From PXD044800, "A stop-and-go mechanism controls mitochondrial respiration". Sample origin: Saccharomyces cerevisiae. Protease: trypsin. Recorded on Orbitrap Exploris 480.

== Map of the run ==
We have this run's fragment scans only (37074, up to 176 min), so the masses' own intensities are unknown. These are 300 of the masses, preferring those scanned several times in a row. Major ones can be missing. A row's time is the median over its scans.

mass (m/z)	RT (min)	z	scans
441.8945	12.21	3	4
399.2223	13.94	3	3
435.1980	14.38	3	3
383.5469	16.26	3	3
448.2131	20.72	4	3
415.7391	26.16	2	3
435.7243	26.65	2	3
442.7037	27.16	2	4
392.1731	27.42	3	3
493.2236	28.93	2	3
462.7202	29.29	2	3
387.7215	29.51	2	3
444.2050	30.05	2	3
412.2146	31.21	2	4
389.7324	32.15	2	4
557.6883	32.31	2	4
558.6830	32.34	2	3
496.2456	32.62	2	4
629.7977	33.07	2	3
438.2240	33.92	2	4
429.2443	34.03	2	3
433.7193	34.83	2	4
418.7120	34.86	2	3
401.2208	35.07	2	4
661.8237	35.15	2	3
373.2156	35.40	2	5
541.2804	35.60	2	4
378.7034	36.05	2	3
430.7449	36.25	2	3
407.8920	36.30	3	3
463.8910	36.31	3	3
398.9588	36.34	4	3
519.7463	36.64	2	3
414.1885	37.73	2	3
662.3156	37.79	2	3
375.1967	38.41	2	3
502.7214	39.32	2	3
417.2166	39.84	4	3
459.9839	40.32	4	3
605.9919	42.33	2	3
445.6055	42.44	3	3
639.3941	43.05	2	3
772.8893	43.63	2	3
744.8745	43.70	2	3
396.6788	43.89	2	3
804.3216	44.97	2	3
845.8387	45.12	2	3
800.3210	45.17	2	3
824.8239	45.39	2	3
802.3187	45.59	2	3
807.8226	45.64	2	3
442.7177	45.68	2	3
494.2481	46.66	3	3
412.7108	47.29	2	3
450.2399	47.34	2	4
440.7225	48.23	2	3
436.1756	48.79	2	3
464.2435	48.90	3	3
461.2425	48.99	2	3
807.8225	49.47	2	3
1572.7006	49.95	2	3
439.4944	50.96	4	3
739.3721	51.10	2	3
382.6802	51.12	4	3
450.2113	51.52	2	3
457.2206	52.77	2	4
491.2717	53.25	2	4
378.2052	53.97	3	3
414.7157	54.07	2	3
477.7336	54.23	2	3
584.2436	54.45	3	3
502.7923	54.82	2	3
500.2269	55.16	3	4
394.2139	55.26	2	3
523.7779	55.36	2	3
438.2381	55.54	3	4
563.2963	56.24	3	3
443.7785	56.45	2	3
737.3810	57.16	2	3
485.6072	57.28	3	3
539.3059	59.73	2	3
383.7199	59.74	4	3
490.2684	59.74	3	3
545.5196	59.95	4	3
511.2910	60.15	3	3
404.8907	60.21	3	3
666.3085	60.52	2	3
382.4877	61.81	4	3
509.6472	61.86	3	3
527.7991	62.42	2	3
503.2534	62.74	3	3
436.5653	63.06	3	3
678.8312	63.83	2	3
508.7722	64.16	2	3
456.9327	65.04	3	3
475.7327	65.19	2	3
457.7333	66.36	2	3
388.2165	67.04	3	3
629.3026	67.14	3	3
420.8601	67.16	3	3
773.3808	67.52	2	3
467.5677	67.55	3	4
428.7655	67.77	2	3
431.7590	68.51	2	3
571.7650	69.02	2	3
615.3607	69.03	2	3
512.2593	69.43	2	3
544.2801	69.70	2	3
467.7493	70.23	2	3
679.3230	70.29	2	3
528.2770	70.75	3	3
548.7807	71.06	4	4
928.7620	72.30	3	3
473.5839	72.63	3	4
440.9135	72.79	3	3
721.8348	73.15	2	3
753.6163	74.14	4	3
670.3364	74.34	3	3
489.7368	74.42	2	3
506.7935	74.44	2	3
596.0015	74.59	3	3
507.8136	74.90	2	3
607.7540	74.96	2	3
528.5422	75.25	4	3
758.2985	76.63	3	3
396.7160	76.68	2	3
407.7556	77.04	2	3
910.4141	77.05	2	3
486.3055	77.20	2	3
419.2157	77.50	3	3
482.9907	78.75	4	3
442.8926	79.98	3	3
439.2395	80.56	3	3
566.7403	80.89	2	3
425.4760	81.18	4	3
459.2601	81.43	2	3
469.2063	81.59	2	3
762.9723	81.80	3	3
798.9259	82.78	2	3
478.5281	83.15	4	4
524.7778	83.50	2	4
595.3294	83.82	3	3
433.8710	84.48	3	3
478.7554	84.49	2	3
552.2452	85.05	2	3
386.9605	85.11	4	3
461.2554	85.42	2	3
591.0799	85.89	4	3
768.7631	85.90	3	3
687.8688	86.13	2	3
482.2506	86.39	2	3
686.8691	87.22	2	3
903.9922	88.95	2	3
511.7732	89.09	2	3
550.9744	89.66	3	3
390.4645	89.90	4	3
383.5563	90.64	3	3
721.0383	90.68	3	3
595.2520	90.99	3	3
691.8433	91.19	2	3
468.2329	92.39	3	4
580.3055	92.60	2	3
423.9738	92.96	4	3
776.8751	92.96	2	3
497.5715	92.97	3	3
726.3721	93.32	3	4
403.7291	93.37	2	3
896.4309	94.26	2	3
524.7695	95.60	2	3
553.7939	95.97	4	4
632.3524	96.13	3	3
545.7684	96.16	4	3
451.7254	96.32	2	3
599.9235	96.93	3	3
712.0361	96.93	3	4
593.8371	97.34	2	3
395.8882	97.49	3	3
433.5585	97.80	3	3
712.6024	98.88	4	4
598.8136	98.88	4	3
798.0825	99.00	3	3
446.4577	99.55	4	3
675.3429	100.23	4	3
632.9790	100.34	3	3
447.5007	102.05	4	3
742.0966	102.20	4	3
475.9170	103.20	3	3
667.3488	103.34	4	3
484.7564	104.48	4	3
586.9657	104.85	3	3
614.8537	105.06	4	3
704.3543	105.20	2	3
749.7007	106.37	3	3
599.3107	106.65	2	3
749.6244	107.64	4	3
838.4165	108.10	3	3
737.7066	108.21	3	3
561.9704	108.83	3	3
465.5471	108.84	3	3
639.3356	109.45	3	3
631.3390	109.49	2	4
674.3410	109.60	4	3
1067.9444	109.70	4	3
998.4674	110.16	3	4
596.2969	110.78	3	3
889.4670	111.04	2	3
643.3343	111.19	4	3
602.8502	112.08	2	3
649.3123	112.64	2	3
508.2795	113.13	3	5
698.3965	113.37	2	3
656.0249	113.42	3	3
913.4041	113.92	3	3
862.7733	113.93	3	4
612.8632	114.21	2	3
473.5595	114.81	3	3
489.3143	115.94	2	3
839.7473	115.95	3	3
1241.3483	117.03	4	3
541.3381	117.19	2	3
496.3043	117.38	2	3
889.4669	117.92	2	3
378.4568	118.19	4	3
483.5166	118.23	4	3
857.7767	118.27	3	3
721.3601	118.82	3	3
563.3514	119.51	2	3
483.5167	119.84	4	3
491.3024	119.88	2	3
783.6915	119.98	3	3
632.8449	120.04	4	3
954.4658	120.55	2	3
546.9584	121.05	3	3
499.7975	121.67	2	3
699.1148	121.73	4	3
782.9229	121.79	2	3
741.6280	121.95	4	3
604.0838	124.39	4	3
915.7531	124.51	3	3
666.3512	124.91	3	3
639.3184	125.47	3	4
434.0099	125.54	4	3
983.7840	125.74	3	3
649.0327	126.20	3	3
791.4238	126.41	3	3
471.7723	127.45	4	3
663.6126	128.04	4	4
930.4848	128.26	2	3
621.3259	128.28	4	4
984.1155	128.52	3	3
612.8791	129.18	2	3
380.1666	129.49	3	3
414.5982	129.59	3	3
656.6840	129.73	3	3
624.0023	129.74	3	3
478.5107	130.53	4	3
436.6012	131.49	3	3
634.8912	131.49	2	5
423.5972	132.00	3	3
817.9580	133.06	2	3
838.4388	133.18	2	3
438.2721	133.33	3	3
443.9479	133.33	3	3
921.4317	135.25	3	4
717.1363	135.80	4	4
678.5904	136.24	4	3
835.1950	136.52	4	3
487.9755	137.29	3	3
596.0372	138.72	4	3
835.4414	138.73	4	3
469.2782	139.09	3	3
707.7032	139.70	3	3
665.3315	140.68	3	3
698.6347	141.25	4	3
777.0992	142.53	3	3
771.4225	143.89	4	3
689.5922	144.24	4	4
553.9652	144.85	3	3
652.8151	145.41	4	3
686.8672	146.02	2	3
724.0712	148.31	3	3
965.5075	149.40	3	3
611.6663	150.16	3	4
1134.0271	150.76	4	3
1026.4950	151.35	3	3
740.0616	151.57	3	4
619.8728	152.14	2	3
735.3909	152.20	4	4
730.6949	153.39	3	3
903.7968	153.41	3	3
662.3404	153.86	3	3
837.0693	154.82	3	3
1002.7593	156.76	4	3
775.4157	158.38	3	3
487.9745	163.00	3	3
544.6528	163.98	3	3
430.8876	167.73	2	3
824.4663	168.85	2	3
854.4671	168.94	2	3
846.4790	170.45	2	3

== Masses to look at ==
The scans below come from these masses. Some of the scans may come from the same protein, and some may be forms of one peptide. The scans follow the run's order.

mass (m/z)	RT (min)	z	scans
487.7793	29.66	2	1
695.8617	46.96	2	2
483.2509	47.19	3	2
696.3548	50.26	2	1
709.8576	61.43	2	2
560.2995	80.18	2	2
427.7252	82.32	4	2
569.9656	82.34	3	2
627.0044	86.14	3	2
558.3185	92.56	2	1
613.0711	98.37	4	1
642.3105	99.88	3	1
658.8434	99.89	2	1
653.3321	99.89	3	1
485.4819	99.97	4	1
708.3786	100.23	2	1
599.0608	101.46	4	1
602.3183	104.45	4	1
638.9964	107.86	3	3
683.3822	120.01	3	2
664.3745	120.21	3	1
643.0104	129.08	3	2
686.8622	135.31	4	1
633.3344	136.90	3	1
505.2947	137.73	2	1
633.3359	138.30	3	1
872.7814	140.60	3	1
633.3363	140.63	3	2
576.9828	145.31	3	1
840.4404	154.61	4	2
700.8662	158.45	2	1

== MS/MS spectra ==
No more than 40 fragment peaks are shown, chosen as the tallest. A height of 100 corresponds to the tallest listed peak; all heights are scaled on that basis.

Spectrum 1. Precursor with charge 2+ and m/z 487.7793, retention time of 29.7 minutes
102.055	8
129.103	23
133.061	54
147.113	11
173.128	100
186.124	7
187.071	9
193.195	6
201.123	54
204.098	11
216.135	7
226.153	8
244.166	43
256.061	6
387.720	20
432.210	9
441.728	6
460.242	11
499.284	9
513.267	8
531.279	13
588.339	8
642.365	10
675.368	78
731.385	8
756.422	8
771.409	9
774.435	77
Possible sequences:
* SLVSKSEPK - confident
Protein: Cytochrome b-c1 complex subunit 2, mitochondrial (QCR2, P07257)
Peak annotations: y1 +K = 147.113; y2 +P = 244.166; y4 +SE = 460.242; y5 +K = 588.339; y6 +S = 675.368; y7 +V = 774.435; y7^2 = 387.720; b2 +SL = 201.123; b7 = 731.385; y1-H2O = 129.103; y2-H2O = 226.153; y7-H2O = 756.422; a2 = 173.128; int(SK) = 216.135; int(SKSE) = 432.210; imm. E = 102.055

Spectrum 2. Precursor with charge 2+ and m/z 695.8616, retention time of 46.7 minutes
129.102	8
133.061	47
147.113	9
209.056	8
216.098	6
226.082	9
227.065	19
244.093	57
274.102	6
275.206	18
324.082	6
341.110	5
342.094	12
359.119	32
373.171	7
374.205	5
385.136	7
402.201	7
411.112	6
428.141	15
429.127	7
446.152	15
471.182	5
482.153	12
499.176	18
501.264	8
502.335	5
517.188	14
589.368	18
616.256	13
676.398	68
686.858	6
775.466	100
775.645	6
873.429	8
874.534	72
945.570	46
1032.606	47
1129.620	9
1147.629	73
Possible sequences:
* DQDSAVVSSNIKK - confident
Protein: Cytochrome b-c1 complex subunit 2, mitochondrial (QCR2, P07257)
Peak annotations: y1 +K = 147.113; y2 +K = 275.206; y4 +NI = 502.335; y5 +S = 589.368; y6 +S = 676.398; y7 +V = 775.466; y8 +V = 874.534; y9 +A = 945.570; y10 +S = 1032.606; y11 +D = 1147.629; b2 +DQ = 244.093; b3 +D = 359.119; b4 +S = 446.152; b5 +A = 517.188; b6 +V = 616.256; y1-H2O = 129.102; y11-H2O = 1129.620; b2-H2O = 226.082; b2-NH3 = 227.065; b3-H2O = 341.110; b3-NH3 = 342.094; b4-H2O = 428.141; b4-NH3 = 429.127; b5-H2O = 499.176; a2 = 216.098; precursor-H2O^2 = 686.858; int(DSA) = 274.102; int(DSAV) = 373.171; int(SSNI) = 402.201

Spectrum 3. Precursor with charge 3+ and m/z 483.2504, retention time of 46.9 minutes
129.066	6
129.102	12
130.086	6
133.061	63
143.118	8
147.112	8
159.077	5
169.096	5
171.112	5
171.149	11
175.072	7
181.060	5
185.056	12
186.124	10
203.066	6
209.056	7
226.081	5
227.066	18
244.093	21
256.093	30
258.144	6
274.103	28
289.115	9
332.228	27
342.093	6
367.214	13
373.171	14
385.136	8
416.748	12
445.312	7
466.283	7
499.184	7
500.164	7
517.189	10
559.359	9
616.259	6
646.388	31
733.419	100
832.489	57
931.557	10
Relative to scan 2, this peptide measures about 57.02 Da heavier. Recurring here: scan 2's b2, b5, b6 and y1. Shifted by that mass: scan 2's y2 to 332.228, y4 to 559.359, y5 to 646.388, y6 to 733.419, y7 to 832.489.
Possible sequences:
* DQDSAVVSSNIK(+57.02)K - fairly confident
Protein: Cytochrome b-c1 complex subunit 2, mitochondrial (QCR2, P07257)
Peak annotations: y1 +K = 147.112; y2 +K(+57.02) = 332.228; y3 +I = 445.312; y4 +N = 559.359; y5 +S = 646.388; y6 +S = 733.419; y6^2 = 367.214; y7 +V = 832.489; y7^2 = 416.748; y8 +V = 931.557; y8^2 = 466.283; b2 +DQ = 244.093; b5 +DSA = 517.189; b6 +V = 616.259; y1-H2O = 129.102; y1-NH3 = 130.086; b2-H2O = 226.081; b2-NH3 = 227.066; b3-NH3 = 342.093; b5-H2O = 499.184; b5-NH3 = 500.164; int(AV-CO) = 143.118; int(SA) = 159.077; int(AV) = 171.112; int(SS) = 175.072; int(DS-H2O) = 185.056; int(DS) = 203.066; int(DSA-H2O) = 256.093; int(SAV) = 258.144; int(DSA) = 274.103; int(SSN) = 289.115; int(DSAV) = 373.171

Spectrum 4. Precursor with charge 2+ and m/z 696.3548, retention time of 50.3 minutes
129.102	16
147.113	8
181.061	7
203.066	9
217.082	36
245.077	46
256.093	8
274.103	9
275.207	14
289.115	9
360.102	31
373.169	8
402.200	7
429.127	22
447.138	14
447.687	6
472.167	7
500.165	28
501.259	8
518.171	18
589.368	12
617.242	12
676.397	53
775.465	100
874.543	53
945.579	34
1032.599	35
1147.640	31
Against scan 2, the neutral mass is about 0.99 Da heavier. Shared peaks include that scan's y2, y5, y6, y7, y8, y9, y10 and y11. Moved by the same mass: scan 2's b2 to 245.077, b3 to 360.102, b4 to 447.138, b5 to 518.171, b6 to 617.242.
Possible sequences:
* DQ(+0.98)DSAVVSSNIKK - fairly confident
Protein: Cytochrome b-c1 complex subunit 2, mitochondrial (QCR2, P07257)
Peak annotations: y1 +K = 147.113; y2 +K = 275.207; y5 +SNI = 589.368; y6 +S = 676.397; y7 +V = 775.465; y8 +V = 874.543; y9 +A = 945.579; y10 +S = 1032.599; y11 +D = 1147.640; b2 +DQ(+0.98) = 245.077; b3 +D = 360.102; b4 +S = 447.138; b5 +A = 518.171; b6 +V = 617.242; y1-H2O = 129.102; b4-H2O = 429.127; b5-H2O = 500.165; a2 = 217.082; int(DS) = 203.066; int(DSA-H2O) = 256.093; int(DSA) = 274.103; int(SSN) = 289.115; int(DSAV) = 373.169; int(SSNI) = 402.200

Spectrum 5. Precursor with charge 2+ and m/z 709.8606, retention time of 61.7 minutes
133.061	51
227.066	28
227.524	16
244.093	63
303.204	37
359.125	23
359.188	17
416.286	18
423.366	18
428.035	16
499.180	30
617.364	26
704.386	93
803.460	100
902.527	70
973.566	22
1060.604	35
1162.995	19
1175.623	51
Relative to scan 2, the neutral mass is about 28.00 Da heavier. The peaks in common include scan 2's b2 and b3. Moved by the same mass: that scan's y2 to 303.204, y5 to 617.364, y6 to 704.386, y7 to 803.460, y8 to 902.527.
Possible sequences:
* DQDSAVVSSNIK(+27.99)K - leaning
* DQDSAVVSSNIKK(+27.99) - doubtful
Protein: Cytochrome b-c1 complex subunit 2, mitochondrial (QCR2, P07257)
Peak annotations under the best match: y2 +K(+27.99)K = 303.204; y3 +I = 416.286; y5 +SN = 617.364; y6 +S = 704.386; y7 +V = 803.460; y8 +V = 902.527; y9 +A = 973.566; y10 +S = 1060.604; y11 +D = 1175.623; b2 +DQ = 244.093; b3 +D = 359.125; b2-NH3 = 227.066; b5-H2O = 499.180

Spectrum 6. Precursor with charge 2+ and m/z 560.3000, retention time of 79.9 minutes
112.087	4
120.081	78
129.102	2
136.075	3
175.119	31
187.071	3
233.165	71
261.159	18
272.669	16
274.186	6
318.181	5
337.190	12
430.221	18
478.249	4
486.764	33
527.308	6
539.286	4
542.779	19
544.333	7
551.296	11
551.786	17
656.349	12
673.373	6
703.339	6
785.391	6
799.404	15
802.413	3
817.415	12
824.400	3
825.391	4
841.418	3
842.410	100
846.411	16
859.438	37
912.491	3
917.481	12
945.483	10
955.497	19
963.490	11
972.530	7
Possible sequences:
* FLGEENRVR - confident
Protein: Cytochrome b-c1 complex subunit 2, mitochondrial (QCR2, P07257)
Peak annotations: y1 +R = 175.119; y2 +V = 274.186; y4 +NR = 544.333; y4^2 = 272.669; y5 +E = 673.373; y5^2 = 337.190; y6 +E = 802.413; y7 +G = 859.438; y7^2 = 430.221; y8 +L = 972.530; y8^2 = 486.764; b2 +FL = 261.159; b3 +G = 318.181; b7 = 846.411; b8 +V = 945.483; y4-NH3 = 527.308; y5-NH3 = 656.349; y6-NH3 = 785.391; y7-NH3 = 842.410; y8-NH3 = 955.497; y8-NH3^2 = 478.249; a2 = 233.165; a8 = 917.481; precursor-H2O^2 = 551.296; precursor-NH3^2 = 551.786; int(GE) = 187.071; imm. R-NH3 = 112.087; imm. F = 120.081

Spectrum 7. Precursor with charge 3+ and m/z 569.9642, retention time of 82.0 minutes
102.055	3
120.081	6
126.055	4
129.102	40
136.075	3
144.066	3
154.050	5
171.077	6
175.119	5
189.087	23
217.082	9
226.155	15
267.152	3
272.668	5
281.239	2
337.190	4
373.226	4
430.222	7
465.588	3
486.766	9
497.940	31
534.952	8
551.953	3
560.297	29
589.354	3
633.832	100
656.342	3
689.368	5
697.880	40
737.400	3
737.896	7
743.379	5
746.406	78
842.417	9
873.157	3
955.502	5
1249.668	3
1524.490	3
Relative to scan 6, this peptide measures about 588.29 Da heavier. Recurring here: that scan's y1, y4^2, y5^2, y7^2 and y8^2.
Possible sequences:
* SEPKFFLGEENRVR - confident
Protein: Cytochrome b-c1 complex subunit 2, mitochondrial (QCR2, P07257)
Peak annotations: y1 +R = 175.119; y4^2 +NRV = 272.668; y5^2 +E = 337.190; y7^2 +GE = 430.222; y8^2 +L = 486.766; y9^2 +F = 560.297; y10^2 +F = 633.832; y11^2 +K = 697.880; y11^3 = 465.588; y12^2 +P = 746.406; y12^3 = 497.940; b2 +SE = 217.082; y5-NH3 = 656.342; y7-NH3 = 842.417; y8-NH3 = 955.502; y11-NH3^2 = 689.368; y12-H2O^2 = 737.400; y12-NH3^2 = 737.896; a2 = 189.087; int(PK) = 226.155; int(PKF) = 373.226; imm. E = 102.055; imm. F = 120.081

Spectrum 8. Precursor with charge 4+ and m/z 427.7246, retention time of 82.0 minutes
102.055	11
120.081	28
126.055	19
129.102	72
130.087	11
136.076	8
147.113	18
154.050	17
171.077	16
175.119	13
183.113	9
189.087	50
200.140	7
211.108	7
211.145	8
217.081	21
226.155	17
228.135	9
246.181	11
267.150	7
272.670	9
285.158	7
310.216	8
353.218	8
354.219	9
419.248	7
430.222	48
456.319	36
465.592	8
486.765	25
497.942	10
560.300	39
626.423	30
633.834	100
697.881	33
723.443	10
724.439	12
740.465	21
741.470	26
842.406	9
Same neutral mass as scan 7, in a different charge state and at about the same time. Recurring here: that scan's y4^2, y7^2, y8^2, y9^2, y10^2, y11^2, y11^3 and y12^3.
Possible sequences:
* SEPKFFLGEENRVR - confident
Protein: Cytochrome b-c1 complex subunit 2, mitochondrial (QCR2, P07257)
Peak annotations: y1 +R = 175.119; y4^2 +NRV = 272.670; y7^2 +GEE = 430.222; y8^2 +L = 486.765; y9^2 +F = 560.300; y10^2 +F = 633.834; y11^2 +K = 697.881; y11^3 = 465.592; y12^3 +P = 497.942; b2 +SE = 217.081; y7-NH3 = 842.406; a2 = 189.087; int(PK) = 226.155; imm. E = 102.055; imm. F = 120.081

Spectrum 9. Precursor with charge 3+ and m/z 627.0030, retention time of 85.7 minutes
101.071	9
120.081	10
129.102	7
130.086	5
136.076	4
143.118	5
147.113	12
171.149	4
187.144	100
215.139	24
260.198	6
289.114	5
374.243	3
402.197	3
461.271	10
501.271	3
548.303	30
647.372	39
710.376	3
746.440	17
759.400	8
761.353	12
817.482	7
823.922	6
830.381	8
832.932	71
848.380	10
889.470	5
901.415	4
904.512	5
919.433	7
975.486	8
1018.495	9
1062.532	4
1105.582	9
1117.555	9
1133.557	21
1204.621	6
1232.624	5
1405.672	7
Possible sequences:
* TLFVRDQDSAVVSSNIK - confident
Protein: Cytochrome b-c1 complex subunit 2, mitochondrial (QCR2, P07257)
Peak annotations: y1 +K = 147.113; y2 +I = 260.198; y3 +N = 374.243; y5 +SS = 548.303; y6 +V = 647.372; y7 +V = 746.440; y8 +A = 817.482; y9 +S = 904.512; y14^2 = 759.400; y15^2 +F = 832.932; y16^2 +L = 889.470; b2 +TL = 215.139; b4 +FV = 461.271; b8 = 975.486; b9 +S = 1062.532; b10 +A = 1133.557; b11 +V = 1232.624; y1-H2O = 129.102; y1-NH3 = 130.086; y10-H2O^2 = 501.271; y15-H2O^2 = 823.922; a2 = 187.144; int(SSN) = 289.114; int(SSNI) = 402.197; imm. Q = 101.071; imm. F = 120.081

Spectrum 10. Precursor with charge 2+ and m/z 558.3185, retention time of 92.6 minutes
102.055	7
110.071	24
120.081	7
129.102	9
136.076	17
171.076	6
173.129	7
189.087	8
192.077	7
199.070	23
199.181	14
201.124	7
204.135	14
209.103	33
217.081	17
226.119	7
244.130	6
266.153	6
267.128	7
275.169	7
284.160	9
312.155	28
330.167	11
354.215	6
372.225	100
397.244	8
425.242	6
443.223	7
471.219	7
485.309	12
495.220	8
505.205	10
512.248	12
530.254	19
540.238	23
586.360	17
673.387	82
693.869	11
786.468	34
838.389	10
Possible sequences:
* ESLLSTLPAGK - confident
Protein: Cytochrome b-c1 complex subunit 2, mitochondrial (QCR2, P07257)
Peak annotations: y2 +GK = 204.135; y3 +A = 275.169; y4 +P = 372.225; y5 +L = 485.309; y6 +T = 586.360; y7 +S = 673.387; y8 +L = 786.468; b2 +ES = 217.081; b3 +L = 330.167; y1-H2O = 129.102; y4-H2O = 354.215; b2-H2O = 199.070; b3-H2O = 312.155; b4-H2O = 425.242; a1 = 102.055; a2 = 189.087; int(SL-CO) = 173.129; int(SL) = 201.124; int(PAG) = 226.119

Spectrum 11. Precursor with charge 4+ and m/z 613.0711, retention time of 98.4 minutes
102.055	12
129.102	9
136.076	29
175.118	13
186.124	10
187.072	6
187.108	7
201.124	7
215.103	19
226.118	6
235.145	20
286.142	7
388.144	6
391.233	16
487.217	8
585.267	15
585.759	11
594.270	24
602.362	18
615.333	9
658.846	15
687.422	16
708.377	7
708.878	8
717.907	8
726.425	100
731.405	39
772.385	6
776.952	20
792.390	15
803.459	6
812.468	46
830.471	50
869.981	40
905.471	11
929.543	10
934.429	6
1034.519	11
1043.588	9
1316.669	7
Possible sequences:
* VYTK(+57.02)ENLEVSGENVVEADLKR - tentative
* (+57.02)-VYTKENLEVSGENVVEADLKR - doubtful
Protein: Cytochrome b-c1 complex subunit 2, mitochondrial (QCR2, P07257), if the peptide is right
Peak annotations under the best match: y1 +R = 175.118; y5 = 602.362; y6 +E = 731.405; y7 +V = 830.471; y8 +V = 929.543; y9 +N = 1043.588; y11^2 +GE = 615.333; y12 +S = 1316.669; y12^2 = 658.846; y13^2 +V = 708.377; b6 = 792.390; b7 +L = 905.471; b8 +E = 1034.519; y7-H2O = 812.468; a2 = 235.145; int(GE) = 187.072; int(VS) = 187.108; int(SGEN) = 388.144; imm. E = 102.055; imm. Y = 136.076; y13^2 M+1 = 708.878

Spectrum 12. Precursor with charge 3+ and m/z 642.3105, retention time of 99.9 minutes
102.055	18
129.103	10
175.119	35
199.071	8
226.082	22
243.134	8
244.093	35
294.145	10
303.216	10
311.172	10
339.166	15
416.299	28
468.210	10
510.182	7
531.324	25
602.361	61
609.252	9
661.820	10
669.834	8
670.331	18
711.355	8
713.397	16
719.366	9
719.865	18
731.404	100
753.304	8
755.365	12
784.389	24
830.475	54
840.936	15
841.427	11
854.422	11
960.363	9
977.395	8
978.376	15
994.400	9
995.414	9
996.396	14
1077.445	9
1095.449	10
Possible sequences:
* ENLEVSGENVVEADLKR plus an aluminium ion in place of three protons (+23.958 Da), site not determined - fairly confident
Protein: Cytochrome b-c1 complex subunit 2, mitochondrial (QCR2, P07257)
Peak annotations: y1 +R = 175.119; y2 +K = 303.216; y3 +L = 416.299; y4 +D = 531.324; y5 +A = 602.361; y6 +E = 731.404; y7 +V = 830.475; y15^2 = 841.427; b2 +EN = 244.093; b4 +LE(+23.96) = 510.182; b5 +V = 609.252; b7 +SG = 753.304; b9 +EN = 996.396; b10 +V = 1095.449; y6-H2O = 713.397; b2-H2O = 226.082; b3-H2O = 339.166; b9-H2O = 978.376; b10-H2O = 1077.445; a1 = 102.055

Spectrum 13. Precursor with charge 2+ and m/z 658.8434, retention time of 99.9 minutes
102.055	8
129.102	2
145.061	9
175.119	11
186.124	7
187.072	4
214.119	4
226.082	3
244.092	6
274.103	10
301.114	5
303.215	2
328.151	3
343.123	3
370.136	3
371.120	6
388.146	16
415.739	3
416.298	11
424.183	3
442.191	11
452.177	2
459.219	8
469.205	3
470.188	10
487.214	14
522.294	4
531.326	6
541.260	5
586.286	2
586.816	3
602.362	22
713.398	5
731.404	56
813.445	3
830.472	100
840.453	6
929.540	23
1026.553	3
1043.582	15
Relative to scan 12, this peptide measures about 608.24 Da lighter. Shared peaks include scan 12's y1, y2, y3, y4, y5, y6 and y7. Shifted by that mass: that scan's b10 to 487.214 (b5 here).
Possible sequences:
* SGENVVEADLKR - confident
Protein: Cytochrome b-c1 complex subunit 2, mitochondrial (QCR2, P07257)
Peak annotations: y1 +R = 175.119; y2 +K = 303.215; y3 +L = 416.298; y4 +D = 531.326; y5 +A = 602.362; y6 +E = 731.404; y7 +V = 830.472; y7^2 = 415.739; y8 +V = 929.540; y9 +N = 1043.582; y9^2 = 522.294; y10^2 +E = 586.816; b2 +SG = 145.061; b3 +E = 274.103; b4 +N = 388.146; b5 +V = 487.214; b6 +V = 586.286; y6-H2O = 713.398; y7-NH3 = 813.445; y9-NH3 = 1026.553; b4-H2O = 370.136; b4-NH3 = 371.120; b5-H2O = 469.205; b5-NH3 = 470.188; a5 = 459.219; int(NV-CO) = 186.124; int(GE) = 187.072; int(NV) = 214.119; int(EN-H2O) = 226.082; int(EN) = 244.092; int(GEN) = 301.114; imm. E = 102.055

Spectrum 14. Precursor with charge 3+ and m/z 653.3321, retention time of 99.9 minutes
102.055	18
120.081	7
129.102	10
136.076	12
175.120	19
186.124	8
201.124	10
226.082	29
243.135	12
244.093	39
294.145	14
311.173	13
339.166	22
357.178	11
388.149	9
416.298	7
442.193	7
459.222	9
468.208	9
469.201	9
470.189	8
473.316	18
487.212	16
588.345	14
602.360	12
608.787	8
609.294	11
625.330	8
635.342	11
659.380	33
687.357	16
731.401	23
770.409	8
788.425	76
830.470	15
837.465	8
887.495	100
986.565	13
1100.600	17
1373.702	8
Possible sequences:
* ENLEVSGENVVEADLK(+57.02)R - leaning
* ENLEVSGENVVEAD(+57.02)LKR - doubtful
Protein: Cytochrome b-c1 complex subunit 2, mitochondrial (QCR2, P07257), if the peptide is right
Peak annotations under the best match: y1 +R = 175.120; y3 +LK(+57.02) = 473.316; y4 +D = 588.345; y5 +A = 659.380; y6 +E = 788.425; y7 +V = 887.495; y8 +V = 986.565; y9 +N = 1100.600; y12 +SGE = 1373.702; y12^2 = 687.357; b2 +EN = 244.093; b3 +L = 357.178; y6-H2O = 770.409; b2-H2O = 226.082; b3-H2O = 339.166; b4-H2O = 468.208; b4-NH3 = 469.201; a1 = 102.055; int(LE) = 243.135; int(SGEN) = 388.149

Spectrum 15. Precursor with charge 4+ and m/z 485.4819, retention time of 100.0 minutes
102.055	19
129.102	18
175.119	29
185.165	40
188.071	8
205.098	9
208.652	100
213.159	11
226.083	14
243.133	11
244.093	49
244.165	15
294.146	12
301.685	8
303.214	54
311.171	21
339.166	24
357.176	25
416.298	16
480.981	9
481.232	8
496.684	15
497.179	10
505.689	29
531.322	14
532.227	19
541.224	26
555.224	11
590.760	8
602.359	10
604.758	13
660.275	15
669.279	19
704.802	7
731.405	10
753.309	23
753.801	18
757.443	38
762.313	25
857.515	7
Relative to scan 12, this peptide measures about 13.99 Da heavier. Shared peaks include that scan's b2, y1, y2, y3, y4, y5 and y6.
Possible sequences:
* ENLEVSGENVVEADLKR, carrying a calcium ion in place of two protons (+37.947 Da) at an undetermined site - fairly confident
Protein: Cytochrome b-c1 complex subunit 2, mitochondrial (QCR2, P07257)
Peak annotations: y1 +R = 175.119; y2 +K = 303.214; y3 +L = 416.298; y3^2 = 208.652; y4 +D = 531.322; y5 +A = 602.359; y5^2 = 301.685; y6 +E = 731.405; b2 +EN = 244.093; b3 +L = 357.176; b2-H2O = 226.083; b3-H2O = 339.166; a1 = 102.055; precursor-H2O^4 = 480.981; int(LE) = 243.133; precursor-H2O^4 M+1 = 481.232

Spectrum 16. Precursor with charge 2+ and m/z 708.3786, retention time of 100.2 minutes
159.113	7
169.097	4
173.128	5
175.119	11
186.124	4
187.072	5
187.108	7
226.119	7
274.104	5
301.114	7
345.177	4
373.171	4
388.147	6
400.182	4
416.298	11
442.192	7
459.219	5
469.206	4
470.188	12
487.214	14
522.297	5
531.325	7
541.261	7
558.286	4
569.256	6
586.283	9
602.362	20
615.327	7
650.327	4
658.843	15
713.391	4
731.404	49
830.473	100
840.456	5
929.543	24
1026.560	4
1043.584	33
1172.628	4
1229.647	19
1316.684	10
Against scan 13, this peptide measures about 99.07 Da heavier. Recurring here: scan 13's y3, y4, y5, y6, y7, y8, y9 and y9^2. Shifted by that mass: scan 13's b3 to 373.171 (b4 here), b4 to 487.214 (b5 here), b5 to 586.283 (b6 here).
Possible sequences:
* VSGENVVEADLKR - confident
Protein: Cytochrome b-c1 complex subunit 2, mitochondrial (QCR2, P07257)
Peak annotations: y1 +R = 175.119; y3 +LK = 416.298; y4 +D = 531.325; y5 +A = 602.362; y6 +E = 731.404; y7 +V = 830.473; y8 +V = 929.543; y9 +N = 1043.584; y9^2 = 522.297; y10 +E = 1172.628; y11 +G = 1229.647; y11^2 = 615.327; y12 +S = 1316.684; y12^2 = 658.843; b2 +VS = 187.108; b4 +GE = 373.171; b5 +N = 487.214; b6 +V = 586.283; y6-H2O = 713.391; y9-NH3 = 1026.560; y12-NH3^2 = 650.327; b2-H2O = 169.097; b3-H2O = 226.119; b5-H2O = 469.206; b5-NH3 = 470.188; b6-NH3 = 569.256; a2 = 159.113; a4 = 345.177; a5 = 459.219; a6 = 558.286; int(GE) = 187.072; int(SGE) = 274.104; int(GEN) = 301.114; int(SGEN) = 388.147; int(GENV) = 400.182

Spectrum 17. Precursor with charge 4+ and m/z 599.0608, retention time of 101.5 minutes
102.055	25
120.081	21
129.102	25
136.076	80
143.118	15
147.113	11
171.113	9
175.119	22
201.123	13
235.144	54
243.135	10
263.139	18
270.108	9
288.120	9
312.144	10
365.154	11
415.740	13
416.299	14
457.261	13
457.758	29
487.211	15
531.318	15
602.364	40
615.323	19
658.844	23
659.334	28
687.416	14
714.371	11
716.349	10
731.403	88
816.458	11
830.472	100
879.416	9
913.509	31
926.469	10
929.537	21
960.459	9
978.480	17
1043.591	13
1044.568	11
Compared with scan 16, this peptide measures about 977.47 Da heavier. The peaks in common include that scan's y4, y5, y6, y7, y8, y9, y11^2 and y12^2.
Possible sequences:
* VYTKEN(+0.98)LEVSGENVVEADLKR - fairly confident
Protein: Cytochrome b-c1 complex subunit 2, mitochondrial (QCR2, P07257)
Peak annotations: y1 +R = 175.119; y3 +LK = 416.299; y4 +D = 531.318; y5 +A = 602.364; y6 +E = 731.403; y7 +V = 830.472; y7^2 = 415.740; y8 +V = 929.537; y9 +N = 1043.591; y11^2 +GE = 615.323; y12^2 +S = 658.844; b2 +VY = 263.139; b8 = 978.480; y6-NH3 = 714.371; b8-H2O = 960.459; a2 = 235.144; int(LE) = 243.135; imm. E = 102.055; imm. Y = 136.076

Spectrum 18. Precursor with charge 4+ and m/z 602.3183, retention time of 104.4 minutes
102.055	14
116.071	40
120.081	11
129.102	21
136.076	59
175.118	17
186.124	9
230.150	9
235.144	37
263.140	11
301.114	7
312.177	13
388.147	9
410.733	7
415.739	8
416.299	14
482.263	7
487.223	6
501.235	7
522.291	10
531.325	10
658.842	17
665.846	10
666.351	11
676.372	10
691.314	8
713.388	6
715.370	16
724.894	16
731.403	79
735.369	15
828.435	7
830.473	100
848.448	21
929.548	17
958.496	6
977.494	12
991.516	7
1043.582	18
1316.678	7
Compared with scan 17, this peptide measures about 13.03 Da heavier. Recurring here: that scan's y3, y4, y6, y7, y7^2, y8, y9 and y12^2. Moved by the same mass: scan 17's b8 to 991.516.
Possible sequences:
* VYTKENLE(+14.02)VSGENVVEADLKR - leaning
* VYTKENLEVSGE(+14.02)NVVEADLKR - doubtful
Protein: Cytochrome b-c1 complex subunit 2, mitochondrial (QCR2, P07257)
Peak annotations under the best match: y1 +R = 175.118; y3 +LK = 416.299; y4 +D = 531.325; y6 +EA = 731.403; y7 +V = 830.473; y7^2 = 415.739; y8 +V = 929.548; y9 +N = 1043.582; y9^2 = 522.291; y12 +SGE = 1316.678; y12^2 = 658.842; y19^3 = 715.370; b2 +VY = 263.140; b6 = 735.369; b7 +L = 848.448; b8 +E(+14.02) = 991.516; y6-H2O = 713.388; a2 = 235.144; int(TK) = 230.150; int(GEN) = 301.114; int(SGEN) = 388.147; imm. E = 102.055; imm. Y = 136.076

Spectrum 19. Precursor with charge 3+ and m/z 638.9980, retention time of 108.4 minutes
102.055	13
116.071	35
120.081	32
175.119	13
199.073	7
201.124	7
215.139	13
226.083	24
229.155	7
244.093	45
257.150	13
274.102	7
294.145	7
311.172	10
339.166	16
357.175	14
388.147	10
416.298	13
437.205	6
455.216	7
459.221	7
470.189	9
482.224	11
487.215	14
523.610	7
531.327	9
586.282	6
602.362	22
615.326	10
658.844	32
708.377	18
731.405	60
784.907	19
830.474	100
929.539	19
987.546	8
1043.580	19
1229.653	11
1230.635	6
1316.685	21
Compared with scan 12, this peptide measures about 9.94 Da lighter. Shared peaks include scan 12's b2, y1, y3, y4, y5, y6 and y7.
Possible sequences:
* ENLE(+14.02)VSGENVVEADLKR - fairly confident
Protein: Cytochrome b-c1 complex subunit 2, mitochondrial (QCR2, P07257)
Peak annotations: y1 +R = 175.119; y3 +LK = 416.298; y4 +D = 531.327; y5 +A = 602.362; y6 +E = 731.405; y7 +V = 830.474; y8 +V = 929.539; y9 +N = 1043.580; y11 +GE = 1229.653; y11^2 = 615.326; y12 +S = 1316.685; y12^2 = 658.844; y13^2 +V = 708.377; b2 +EN = 244.093; b3 +L = 357.175; b2-H2O = 226.083; b3-H2O = 339.166; b4-H2O = 482.224; a1 = 102.055; int(LE(+14.02)-CO) = 229.155; int(LE(+14.02)) = 257.150; int(SGE) = 274.102; int(SGEN) = 388.147

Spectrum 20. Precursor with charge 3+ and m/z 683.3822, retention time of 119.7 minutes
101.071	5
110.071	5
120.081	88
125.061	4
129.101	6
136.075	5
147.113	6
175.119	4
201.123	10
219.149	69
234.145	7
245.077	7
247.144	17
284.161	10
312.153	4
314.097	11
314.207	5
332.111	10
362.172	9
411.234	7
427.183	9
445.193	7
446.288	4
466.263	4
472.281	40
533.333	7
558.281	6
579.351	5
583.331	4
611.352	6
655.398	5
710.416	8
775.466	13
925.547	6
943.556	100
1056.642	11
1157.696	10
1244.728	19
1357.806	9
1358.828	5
Possible sequences:
* FVDESLLSTLPAGK(+57.02)SLVSK - leaning
Protein: Cytochrome b-c1 complex subunit 2, mitochondrial (QCR2, P07257), if the peptide is right
Peak annotations: y1 +K = 147.113; y2 +S = 234.145; y5 +SLV = 533.333; y7 +GK(+57.02) = 775.466; y9 +PA = 943.556; y9^2 = 472.281; y10 +L = 1056.642; y11 +T = 1157.696; y11^2 = 579.351; y12 +S = 1244.728; y13 +L = 1357.806; b2 +FV = 247.144; b3 +D = 362.172; y1-H2O = 129.101; y9-H2O = 925.547; a2 = 219.149; int(SL) = 201.123; int(DE) = 245.077; int(DES-H2O) = 314.097; int(SLL) = 314.207; int(DES) = 332.111; int(PAGK(+57.02)) = 411.234; int(DESL) = 445.193; int(PAGK(+57.02)SL) = 611.352; imm. F = 120.081

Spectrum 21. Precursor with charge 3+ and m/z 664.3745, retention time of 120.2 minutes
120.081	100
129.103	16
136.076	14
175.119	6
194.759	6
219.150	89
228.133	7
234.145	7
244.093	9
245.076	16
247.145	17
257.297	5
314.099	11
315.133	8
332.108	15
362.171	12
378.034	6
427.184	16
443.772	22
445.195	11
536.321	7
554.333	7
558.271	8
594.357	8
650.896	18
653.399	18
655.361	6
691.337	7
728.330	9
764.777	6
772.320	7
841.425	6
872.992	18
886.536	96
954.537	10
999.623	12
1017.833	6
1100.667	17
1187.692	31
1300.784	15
Possible sequences:
* FVDESLLSTLPAGKSLVSK - fairly confident
Protein: Cytochrome b-c1 complex subunit 2, mitochondrial (QCR2, P07257)
Peak annotations: y2 +SK = 234.145; y9 = 886.536; y9^2 = 443.772; y10 +L = 999.623; y11 +T = 1100.667; y12 +S = 1187.692; y12^2 = 594.357; y13 +L = 1300.784; y13^2 = 650.896; y17^2 = 872.992; b2 +FV = 247.145; b3 +D = 362.171; b6 +ESL = 691.337; y1-H2O = 129.103; a2 = 219.150; int(DE) = 245.076; int(DES-H2O) = 314.099; int(DES) = 332.108; int(DESL) = 445.195; int(PAGKSL) = 554.333; imm. F = 120.081

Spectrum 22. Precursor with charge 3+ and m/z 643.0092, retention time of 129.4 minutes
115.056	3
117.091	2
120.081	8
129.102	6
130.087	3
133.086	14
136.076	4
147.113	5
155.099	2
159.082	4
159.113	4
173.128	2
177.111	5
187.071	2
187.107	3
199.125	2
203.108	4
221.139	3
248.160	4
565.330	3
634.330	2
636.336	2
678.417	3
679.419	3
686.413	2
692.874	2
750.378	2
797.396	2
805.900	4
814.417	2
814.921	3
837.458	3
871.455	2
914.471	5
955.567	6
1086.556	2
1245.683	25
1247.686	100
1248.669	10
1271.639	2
Possible sequences:
* VSLQDIK(+57.02)DFADKVYTK - leaning
* VSLQDIKDFADK(+57.02)VYTK - doubtful
Protein: Cytochrome b-c1 complex subunit 2, mitochondrial (QCR2, P07257), if the peptide is right
Peak annotations under the best match: y1 +K = 147.113; y2 +T = 248.160; y9 = 1086.556; y10 +K(+57.02) = 1271.639; y10^2 = 636.336; y11^2 +I = 692.874; y12^2 +D = 750.378; y13^2 +Q = 814.417; y15^2 +SL = 914.471; b2 +VS = 187.107; y1-H2O = 129.102; y1-NH3 = 130.087; y13-NH3^2 = 805.900; a2 = 159.113; imm. F = 120.081; imm. Y = 136.076; y13^2 M+1 = 814.921

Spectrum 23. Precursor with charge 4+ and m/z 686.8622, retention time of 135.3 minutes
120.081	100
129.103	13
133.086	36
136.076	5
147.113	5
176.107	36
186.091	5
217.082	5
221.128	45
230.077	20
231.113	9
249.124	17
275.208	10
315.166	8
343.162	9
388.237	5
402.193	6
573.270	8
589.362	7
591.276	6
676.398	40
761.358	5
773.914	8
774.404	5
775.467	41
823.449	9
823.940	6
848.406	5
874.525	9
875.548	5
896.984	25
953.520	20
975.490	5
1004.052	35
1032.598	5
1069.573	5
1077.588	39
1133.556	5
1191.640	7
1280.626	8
Compared with scan 2, this peptide measures about 1353.71 Da heavier. Shared peaks include scan 2's y1, y2, y5, y6, y7, y8 and y10.
Possible sequences:
* FTDGGLFTLFVRDQDSAVVSSNIKK - confident
Protein: Cytochrome b-c1 complex subunit 2, mitochondrial (QCR2, P07257)
Peak annotations: y1 +K = 147.113; y2 +K = 275.208; y5 +SNI = 589.362; y6 +S = 676.398; y7 +V = 775.467; y7^2 = 388.237; y8 +V = 874.525; y10 +SA = 1032.598; y14^2 = 773.914; y15^2 +V = 823.449; y16^2 +F = 896.984; y17^2 +L = 953.520; y18^2 +T = 1004.052; y19^2 +F = 1077.588; b2 +FT = 249.124; b6 = 591.276; y1-H2O = 129.103; b2-H2O = 231.113; b6-H2O = 573.270; b15-NH3^2 = 848.406; a2 = 221.128; int(TD) = 217.082; int(DGG) = 230.077; int(SNI) = 315.166; int(DGGL) = 343.162; imm. F = 120.081

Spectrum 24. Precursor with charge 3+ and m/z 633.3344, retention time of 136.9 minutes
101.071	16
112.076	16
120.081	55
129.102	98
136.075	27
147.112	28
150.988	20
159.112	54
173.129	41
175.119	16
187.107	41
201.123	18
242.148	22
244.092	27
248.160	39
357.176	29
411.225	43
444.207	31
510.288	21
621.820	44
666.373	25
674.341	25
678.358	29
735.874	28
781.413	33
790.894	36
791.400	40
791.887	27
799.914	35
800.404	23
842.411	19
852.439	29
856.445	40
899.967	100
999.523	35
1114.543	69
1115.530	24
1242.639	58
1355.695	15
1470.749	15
Possible sequences:
* VSLQDIKDFADK(+27.99)VYTK - fairly confident
Protein: Cytochrome b-c1 complex subunit 2, mitochondrial (QCR2, P07257)
Peak annotations: y1 +K = 147.112; y2 +T = 248.160; y3 +Y = 411.225; y4 +V = 510.288; y5 +K(+27.99) = 666.373; y6 +D = 781.413; y7 +A = 852.439; y8 +F = 999.523; y9 +D = 1114.543; y10 +K = 1242.639; y10^2 = 621.820; y11 +I = 1355.695; y11^2 = 678.358; y12 +D = 1470.749; y12^2 = 735.874; y13^2 +Q = 799.914; y14^2 +L = 856.445; y15^2 +S = 899.967; b2 +VS = 187.107; y1-H2O = 129.102; y13-H2O^2 = 790.894; y13-NH3^2 = 791.400; a2 = 159.112; int(SL-CO) = 173.129; int(SL) = 201.123; int(LQ) = 242.148; int(QD) = 244.092; int(LQD) = 357.176; int(SLQD) = 444.207; imm. Q = 101.071; imm. F = 120.081; imm. Y = 136.075

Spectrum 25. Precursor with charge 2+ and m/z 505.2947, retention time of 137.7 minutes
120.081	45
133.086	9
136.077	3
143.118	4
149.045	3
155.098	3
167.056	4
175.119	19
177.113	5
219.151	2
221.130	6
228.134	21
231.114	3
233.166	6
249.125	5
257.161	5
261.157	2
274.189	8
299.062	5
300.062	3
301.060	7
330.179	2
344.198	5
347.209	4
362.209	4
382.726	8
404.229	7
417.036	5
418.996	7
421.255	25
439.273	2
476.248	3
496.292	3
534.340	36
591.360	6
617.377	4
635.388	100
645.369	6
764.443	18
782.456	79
Possible sequences:
* GGLFTLFVR - confident
Protein: Cytochrome b-c1 complex subunit 2, mitochondrial (QCR2, P07257)
Peak annotations: y1 +R = 175.119; y2 +V = 274.189; y3 +F = 421.255; y4 +L = 534.340; y5 +T = 635.388; y6 +F = 782.456; b3 +GGL = 228.134; b5 +FT = 476.248; y2-NH3 = 257.161; y3-NH3 = 404.229; y5-H2O = 617.377; y6-H2O = 764.443; y6-H2O^2 = 382.726; precursor-H2O^2 = 496.292; int(FT-CO) = 221.130; int(FT-H2O) = 231.114; int(FT) = 249.125; int(LFT-H2O) = 344.198; int(LFT) = 362.209; imm. F = 120.081

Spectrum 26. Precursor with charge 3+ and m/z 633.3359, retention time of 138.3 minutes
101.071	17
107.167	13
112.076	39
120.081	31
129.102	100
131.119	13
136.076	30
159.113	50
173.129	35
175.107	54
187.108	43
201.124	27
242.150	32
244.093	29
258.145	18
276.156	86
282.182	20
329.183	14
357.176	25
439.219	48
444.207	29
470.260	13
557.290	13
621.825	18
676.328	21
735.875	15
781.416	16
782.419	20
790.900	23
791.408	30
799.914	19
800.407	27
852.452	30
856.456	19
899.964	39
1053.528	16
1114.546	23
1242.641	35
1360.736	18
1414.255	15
The same precursor as scan 24. A modification may sit on another residue here, which would move the fragments between the two sites. Recurring here: that scan's y7, y9, y10, y10^2, y12^2, y13^2, y14^2 and y15^2.
Possible sequences:
* VSLQDIKDFADKVYT(+27.99)K - fairly confident
Protein: Cytochrome b-c1 complex subunit 2, mitochondrial (QCR2, P07257)
Peak annotations: y2 +T(+27.99)K = 276.156; y3 +Y = 439.219; y6 +DKV = 781.416; y7 +A = 852.452; y9 +DF = 1114.546; y10 +K = 1242.641; y10^2 = 621.825; y12^2 +DI = 735.875; y13^2 +Q = 799.914; y14^2 +L = 856.456; y15^2 +S = 899.964; b2 +VS = 187.108; b12 = 1360.736; y1-H2O = 129.102; y2-H2O = 258.145; y13-H2O^2 = 790.900; y13-NH3^2 = 791.408; b3-H2O = 282.182; a2 = 159.113; int(SL-CO) = 173.129; int(SL) = 201.124; int(LQ) = 242.150; int(QD) = 244.093; int(SLQ) = 329.183; int(LQD) = 357.176; int(SLQD) = 444.207; int(LQDI) = 470.260; imm. Q = 101.071; imm. F = 120.081; imm. Y = 136.076

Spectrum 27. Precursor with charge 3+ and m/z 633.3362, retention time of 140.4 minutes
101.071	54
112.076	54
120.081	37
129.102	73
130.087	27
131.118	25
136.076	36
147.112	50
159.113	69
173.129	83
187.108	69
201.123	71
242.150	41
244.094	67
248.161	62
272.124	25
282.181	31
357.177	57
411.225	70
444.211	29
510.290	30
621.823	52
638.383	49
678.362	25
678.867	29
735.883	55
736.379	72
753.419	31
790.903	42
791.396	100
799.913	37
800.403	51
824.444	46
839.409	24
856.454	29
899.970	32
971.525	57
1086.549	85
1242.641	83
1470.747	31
Same precursor as scan 26, but 2 min later. A modification may sit on another residue here, which would move the fragments between the two sites. Recurring here: that scan's b2, y10, y10^2, y12^2, y13^2, y14^2 and y15^2.
Possible sequences:
* VSLQDIK(+27.99)DFADKVYTK - fairly confident
Protein: Cytochrome b-c1 complex subunit 2, mitochondrial (QCR2, P07257)
Peak annotations: y1 +K = 147.112; y2 +T = 248.161; y3 +Y = 411.225; y4 +V = 510.290; y5 +K = 638.383; y6 +D = 753.419; y7 +A = 824.444; y8 +F = 971.525; y9 +D = 1086.549; y10 +K(+27.99) = 1242.641; y10^2 = 621.823; y11^2 +I = 678.362; y12 +D = 1470.747; y12^2 = 735.883; y13^2 +Q = 799.913; y14^2 +L = 856.454; y15^2 +S = 899.970; b2 +VS = 187.108; y1-H2O = 129.102; y1-NH3 = 130.087; y6-NH3 = 736.379; y13-H2O^2 = 790.903; y13-NH3^2 = 791.396; b3-H2O = 282.181; a2 = 159.113; int(SL-CO) = 173.129; int(SL) = 201.123; int(LQ) = 242.150; int(QD) = 244.094; int(K(+27.99)D) = 272.124; int(LQD) = 357.177; int(SLQD) = 444.211; imm. Q = 101.071; imm. F = 120.081; imm. Y = 136.076; y11^2 M+1 = 678.867

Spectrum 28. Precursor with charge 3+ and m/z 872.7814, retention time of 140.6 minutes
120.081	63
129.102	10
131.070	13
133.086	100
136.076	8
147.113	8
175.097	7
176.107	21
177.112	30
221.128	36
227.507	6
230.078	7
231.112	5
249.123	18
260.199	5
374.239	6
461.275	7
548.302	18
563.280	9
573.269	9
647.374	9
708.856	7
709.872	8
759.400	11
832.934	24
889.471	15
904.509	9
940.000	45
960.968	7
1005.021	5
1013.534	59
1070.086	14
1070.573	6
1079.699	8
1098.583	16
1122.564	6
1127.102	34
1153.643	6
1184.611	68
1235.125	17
Compared with scan 23, the neutral mass is about 128.10 Da lighter. The peaks in common include that scan's b2 and y1. Shifted by that mass, divided by the ion's charge: scan 23's y5 to 461.275 (y4 here), y6 to 548.302 (y5 here), y7 to 647.374 (y6 here), y10 to 904.509 (y9 here), y14^2 to 709.872 (y13^2 here).
Possible sequences:
* FTDGGLFTLFVRDQDSAVVSSNIK - confident
Protein: Cytochrome b-c1 complex subunit 2, mitochondrial (QCR2, P07257)
Peak annotations: y1 +K = 147.113; y2 +I = 260.199; y3 +N = 374.239; y4 +S = 461.275; y5 +S = 548.302; y6 +V = 647.374; y9 +SAV = 904.509; y13^2 = 709.872; y14^2 +V = 759.400; y15^2 +F = 832.934; y16^2 +L = 889.471; y17^2 +T = 940.000; y18^2 +F = 1013.534; y19^2 +L = 1070.086; y20^2 +G = 1098.583; y21^2 +G = 1127.102; y22^2 +D = 1184.611; y23^2 +T = 1235.125; b2 +FT = 249.123; y1-H2O = 129.102; y18-NH3^2 = 1005.021; b2-H2O = 231.112; b6-H2O = 573.269; a2 = 221.128; int(DGG) = 230.078; imm. F = 120.081

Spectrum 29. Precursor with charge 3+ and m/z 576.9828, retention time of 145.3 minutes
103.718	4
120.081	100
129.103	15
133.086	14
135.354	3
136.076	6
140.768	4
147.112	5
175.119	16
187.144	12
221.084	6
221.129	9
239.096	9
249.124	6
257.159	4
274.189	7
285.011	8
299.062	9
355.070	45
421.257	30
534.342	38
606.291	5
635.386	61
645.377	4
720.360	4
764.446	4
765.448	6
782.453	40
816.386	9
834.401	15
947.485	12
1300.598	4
Against scan 25, the neutral mass is about 719.35 Da heavier. Shared peaks include that scan's y1, y2, y3, y4, y5 and y6. Shifted by that mass: scan 25's b3 to 947.485 (b9 here).
Possible sequences:
* LDKFTDGGLFTLFVR - confident
Protein: Cytochrome b-c1 complex subunit 2, mitochondrial (QCR2, P07257)
Peak annotations: y1 +R = 175.119; y2 +V = 274.189; y3 +F = 421.257; y4 +L = 534.342; y5 +T = 635.386; y6 +F = 782.453; b6 = 720.360; b8 +GG = 834.401; b9 +L = 947.485; y2-NH3 = 257.159; y6-H2O = 764.446; b8-H2O = 816.386; int(FT-CO) = 221.129; int(FT) = 249.124; imm. F = 120.081

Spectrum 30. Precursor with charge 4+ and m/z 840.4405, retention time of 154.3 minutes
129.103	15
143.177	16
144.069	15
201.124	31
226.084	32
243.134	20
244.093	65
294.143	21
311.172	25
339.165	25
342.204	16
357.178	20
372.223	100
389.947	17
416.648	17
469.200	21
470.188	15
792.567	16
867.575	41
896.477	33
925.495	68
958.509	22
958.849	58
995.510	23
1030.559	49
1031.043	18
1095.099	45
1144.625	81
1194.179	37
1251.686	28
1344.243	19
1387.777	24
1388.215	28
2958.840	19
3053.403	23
Possible sequences:
* ENLEVSGENVVEADLKRFVDESLLSTLPAGK - fairly confident
Protein: Cytochrome b-c1 complex subunit 2, mitochondrial (QCR2, P07257)
Peak annotations: y4 = 372.223; y19^2 = 1030.559; y20^2 +E = 1095.099; y21^2 +V = 1144.625; y22^2 +V = 1194.179; y25^2 +GEN = 1344.243; y25^3 = 896.477; y26^3 +S = 925.495; y27^3 +V = 958.509; b2 +EN = 244.093; b3 +L = 357.178; y1-H2O = 129.103; b2-H2O = 226.084; b3-H2O = 339.165; b4-NH3 = 469.200; int(SL) = 201.124; int(LE) = 243.134; int(LEV) = 342.204; y27^3 M+1 = 958.849

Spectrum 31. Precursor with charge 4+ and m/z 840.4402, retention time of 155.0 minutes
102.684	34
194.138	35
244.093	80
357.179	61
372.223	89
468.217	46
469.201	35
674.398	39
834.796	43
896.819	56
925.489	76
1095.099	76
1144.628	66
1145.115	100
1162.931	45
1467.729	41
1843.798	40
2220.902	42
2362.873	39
Same precursor as scan 30. Shared peaks include scan 30's b2, b3, y4, y20^2, y21^2 and y26^3.
Possible sequences:
* ENLEVSGENVVEADLKRFVDESLLSTLPAGK - tentative
Protein: Cytochrome b-c1 complex subunit 2, mitochondrial (QCR2, P07257), if the peptide is right
Peak annotations: y4 = 372.223; y20^2 = 1095.099; y21^2 +V = 1144.628; y26^3 = 925.489; b2 +EN = 244.093; b3 +L = 357.179; b4-H2O = 468.217; b4-NH3 = 469.201

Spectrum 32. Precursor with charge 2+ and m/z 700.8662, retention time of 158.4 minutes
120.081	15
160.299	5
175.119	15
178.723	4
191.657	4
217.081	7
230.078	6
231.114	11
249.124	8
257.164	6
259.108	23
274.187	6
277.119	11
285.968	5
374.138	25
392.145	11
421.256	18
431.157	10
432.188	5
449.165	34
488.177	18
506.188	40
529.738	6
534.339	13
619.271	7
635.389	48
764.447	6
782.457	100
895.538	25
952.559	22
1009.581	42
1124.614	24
Compared with scan 29, the neutral mass is about 328.21 Da lighter. Shared peaks include that scan's y1, y2, y3, y4, y5 and y6. Moved by the same mass: that scan's b6 to 392.145 (b3 here), b8 to 506.188 (b5 here), b9 to 619.271 (b6 here).
Possible sequences:
* (+27.99)-FTDGGLFTLFVR - fairly confident
Protein: Cytochrome b-c1 complex subunit 2, mitochondrial (QCR2, P07257)
Peak annotations: y1 +R = 175.119; y2 +V = 274.187; y3 +F = 421.256; y4 +L = 534.339; y5 +T = 635.389; y6 +F = 782.457; y7 +L = 895.538; y8 +G = 952.559; y9 +G = 1009.581; y10 +D = 1124.614; b2 +(+27.99)-FT = 277.119; b3 +D = 392.145; b4 +G = 449.165; b5 +G = 506.188; b6 +L = 619.271; y2-NH3 = 257.164; y6-H2O = 764.447; b2-H2O = 259.108; b3-H2O = 374.138; b4-H2O = 431.157; b5-H2O = 488.177; a2 = 249.124; int(TD) = 217.081; int(DGG) = 230.078; imm. F = 120.081

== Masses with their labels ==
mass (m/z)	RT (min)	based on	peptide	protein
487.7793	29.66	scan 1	SLVSKSEPK	QCR2
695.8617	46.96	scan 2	DQDSAVVSSNIKK	QCR2
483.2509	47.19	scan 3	DQDSAVVSSNIK(+57.02)K	QCR2
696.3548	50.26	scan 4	DQ(+0.98)DSAVVSSNIKK	QCR2
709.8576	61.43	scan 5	DQDSAVVSSNIK(+27.99)K (site uncertain)	QCR2
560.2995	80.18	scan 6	FLGEENRVR	QCR2
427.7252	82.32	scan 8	SEPKFFLGEENRVR	QCR2
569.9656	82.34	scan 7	SEPKFFLGEENRVR	QCR2
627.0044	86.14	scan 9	TLFVRDQDSAVVSSNIK	QCR2
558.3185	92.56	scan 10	ESLLSTLPAGK	QCR2
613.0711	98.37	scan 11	VYTK(+57.02)ENLEVSGENVVEADLKR (uncertain)	QCR2, if the peptide is right
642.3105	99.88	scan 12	ENLEVSGENVVEADLKR, carrying an aluminium ion in place of three protons (+23.958 Da) at an undetermined site	QCR2
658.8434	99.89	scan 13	SGENVVEADLKR	QCR2
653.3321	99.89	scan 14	ENLEVSGENVVEADLK(+57.02)R (uncertain)	QCR2, if the peptide is right
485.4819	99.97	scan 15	ENLEVSGENVVEADLKR with a calcium ion in place of two protons (+37.947 Da); the site is not settled	QCR2
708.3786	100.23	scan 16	VSGENVVEADLKR	QCR2
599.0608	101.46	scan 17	VYTKEN(+0.98)LEVSGENVVEADLKR	QCR2
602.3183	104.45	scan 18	VYTKENLE(+14.02)VSGENVVEADLKR (site uncertain)	QCR2
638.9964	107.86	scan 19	ENLE(+14.02)VSGENVVEADLKR	QCR2
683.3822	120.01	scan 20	FVDESLLSTLPAGK(+57.02)SLVSK (uncertain)	QCR2, if the peptide is right
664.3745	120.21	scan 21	FVDESLLSTLPAGKSLVSK	QCR2
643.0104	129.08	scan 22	VSLQDIK(+57.02)DFADKVYTK (uncertain)	QCR2, if the peptide is right
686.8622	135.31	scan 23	FTDGGLFTLFVRDQDSAVVSSNIKK	QCR2
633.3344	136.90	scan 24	VSLQDIKDFADK(+27.99)VYTK	QCR2
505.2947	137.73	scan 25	GGLFTLFVR	QCR2
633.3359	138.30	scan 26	VSLQDIKDFADKVYT(+27.99)K	QCR2
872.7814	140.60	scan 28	FTDGGLFTLFVRDQDSAVVSSNIK	QCR2
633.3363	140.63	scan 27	VSLQDIK(+27.99)DFADKVYTK	QCR2
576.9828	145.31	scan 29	LDKFTDGGLFTLFVR	QCR2
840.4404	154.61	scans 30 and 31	ENLEVSGENVVEADLKRFVDESLLSTLPAGK	QCR2
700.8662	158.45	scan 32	(+27.99)-FTDGGLFTLFVR	QCR2

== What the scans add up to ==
- Scans 1, 2, 3, 4, 5, 6, 7, 8, 9, 10, 12, 13, 15, 16, 17, 18, 19, 21, 23, 24, 25, 26, 27, 28, 29, 30 and 32: 18 peptides of Cytochrome b-c1 complex subunit 2, mitochondrial (QCR2, P07257). These scans cover residues 167-232 and 276-303 of its 368 residues. Scans 11, 14, 20, 22 and 31 may belong here too.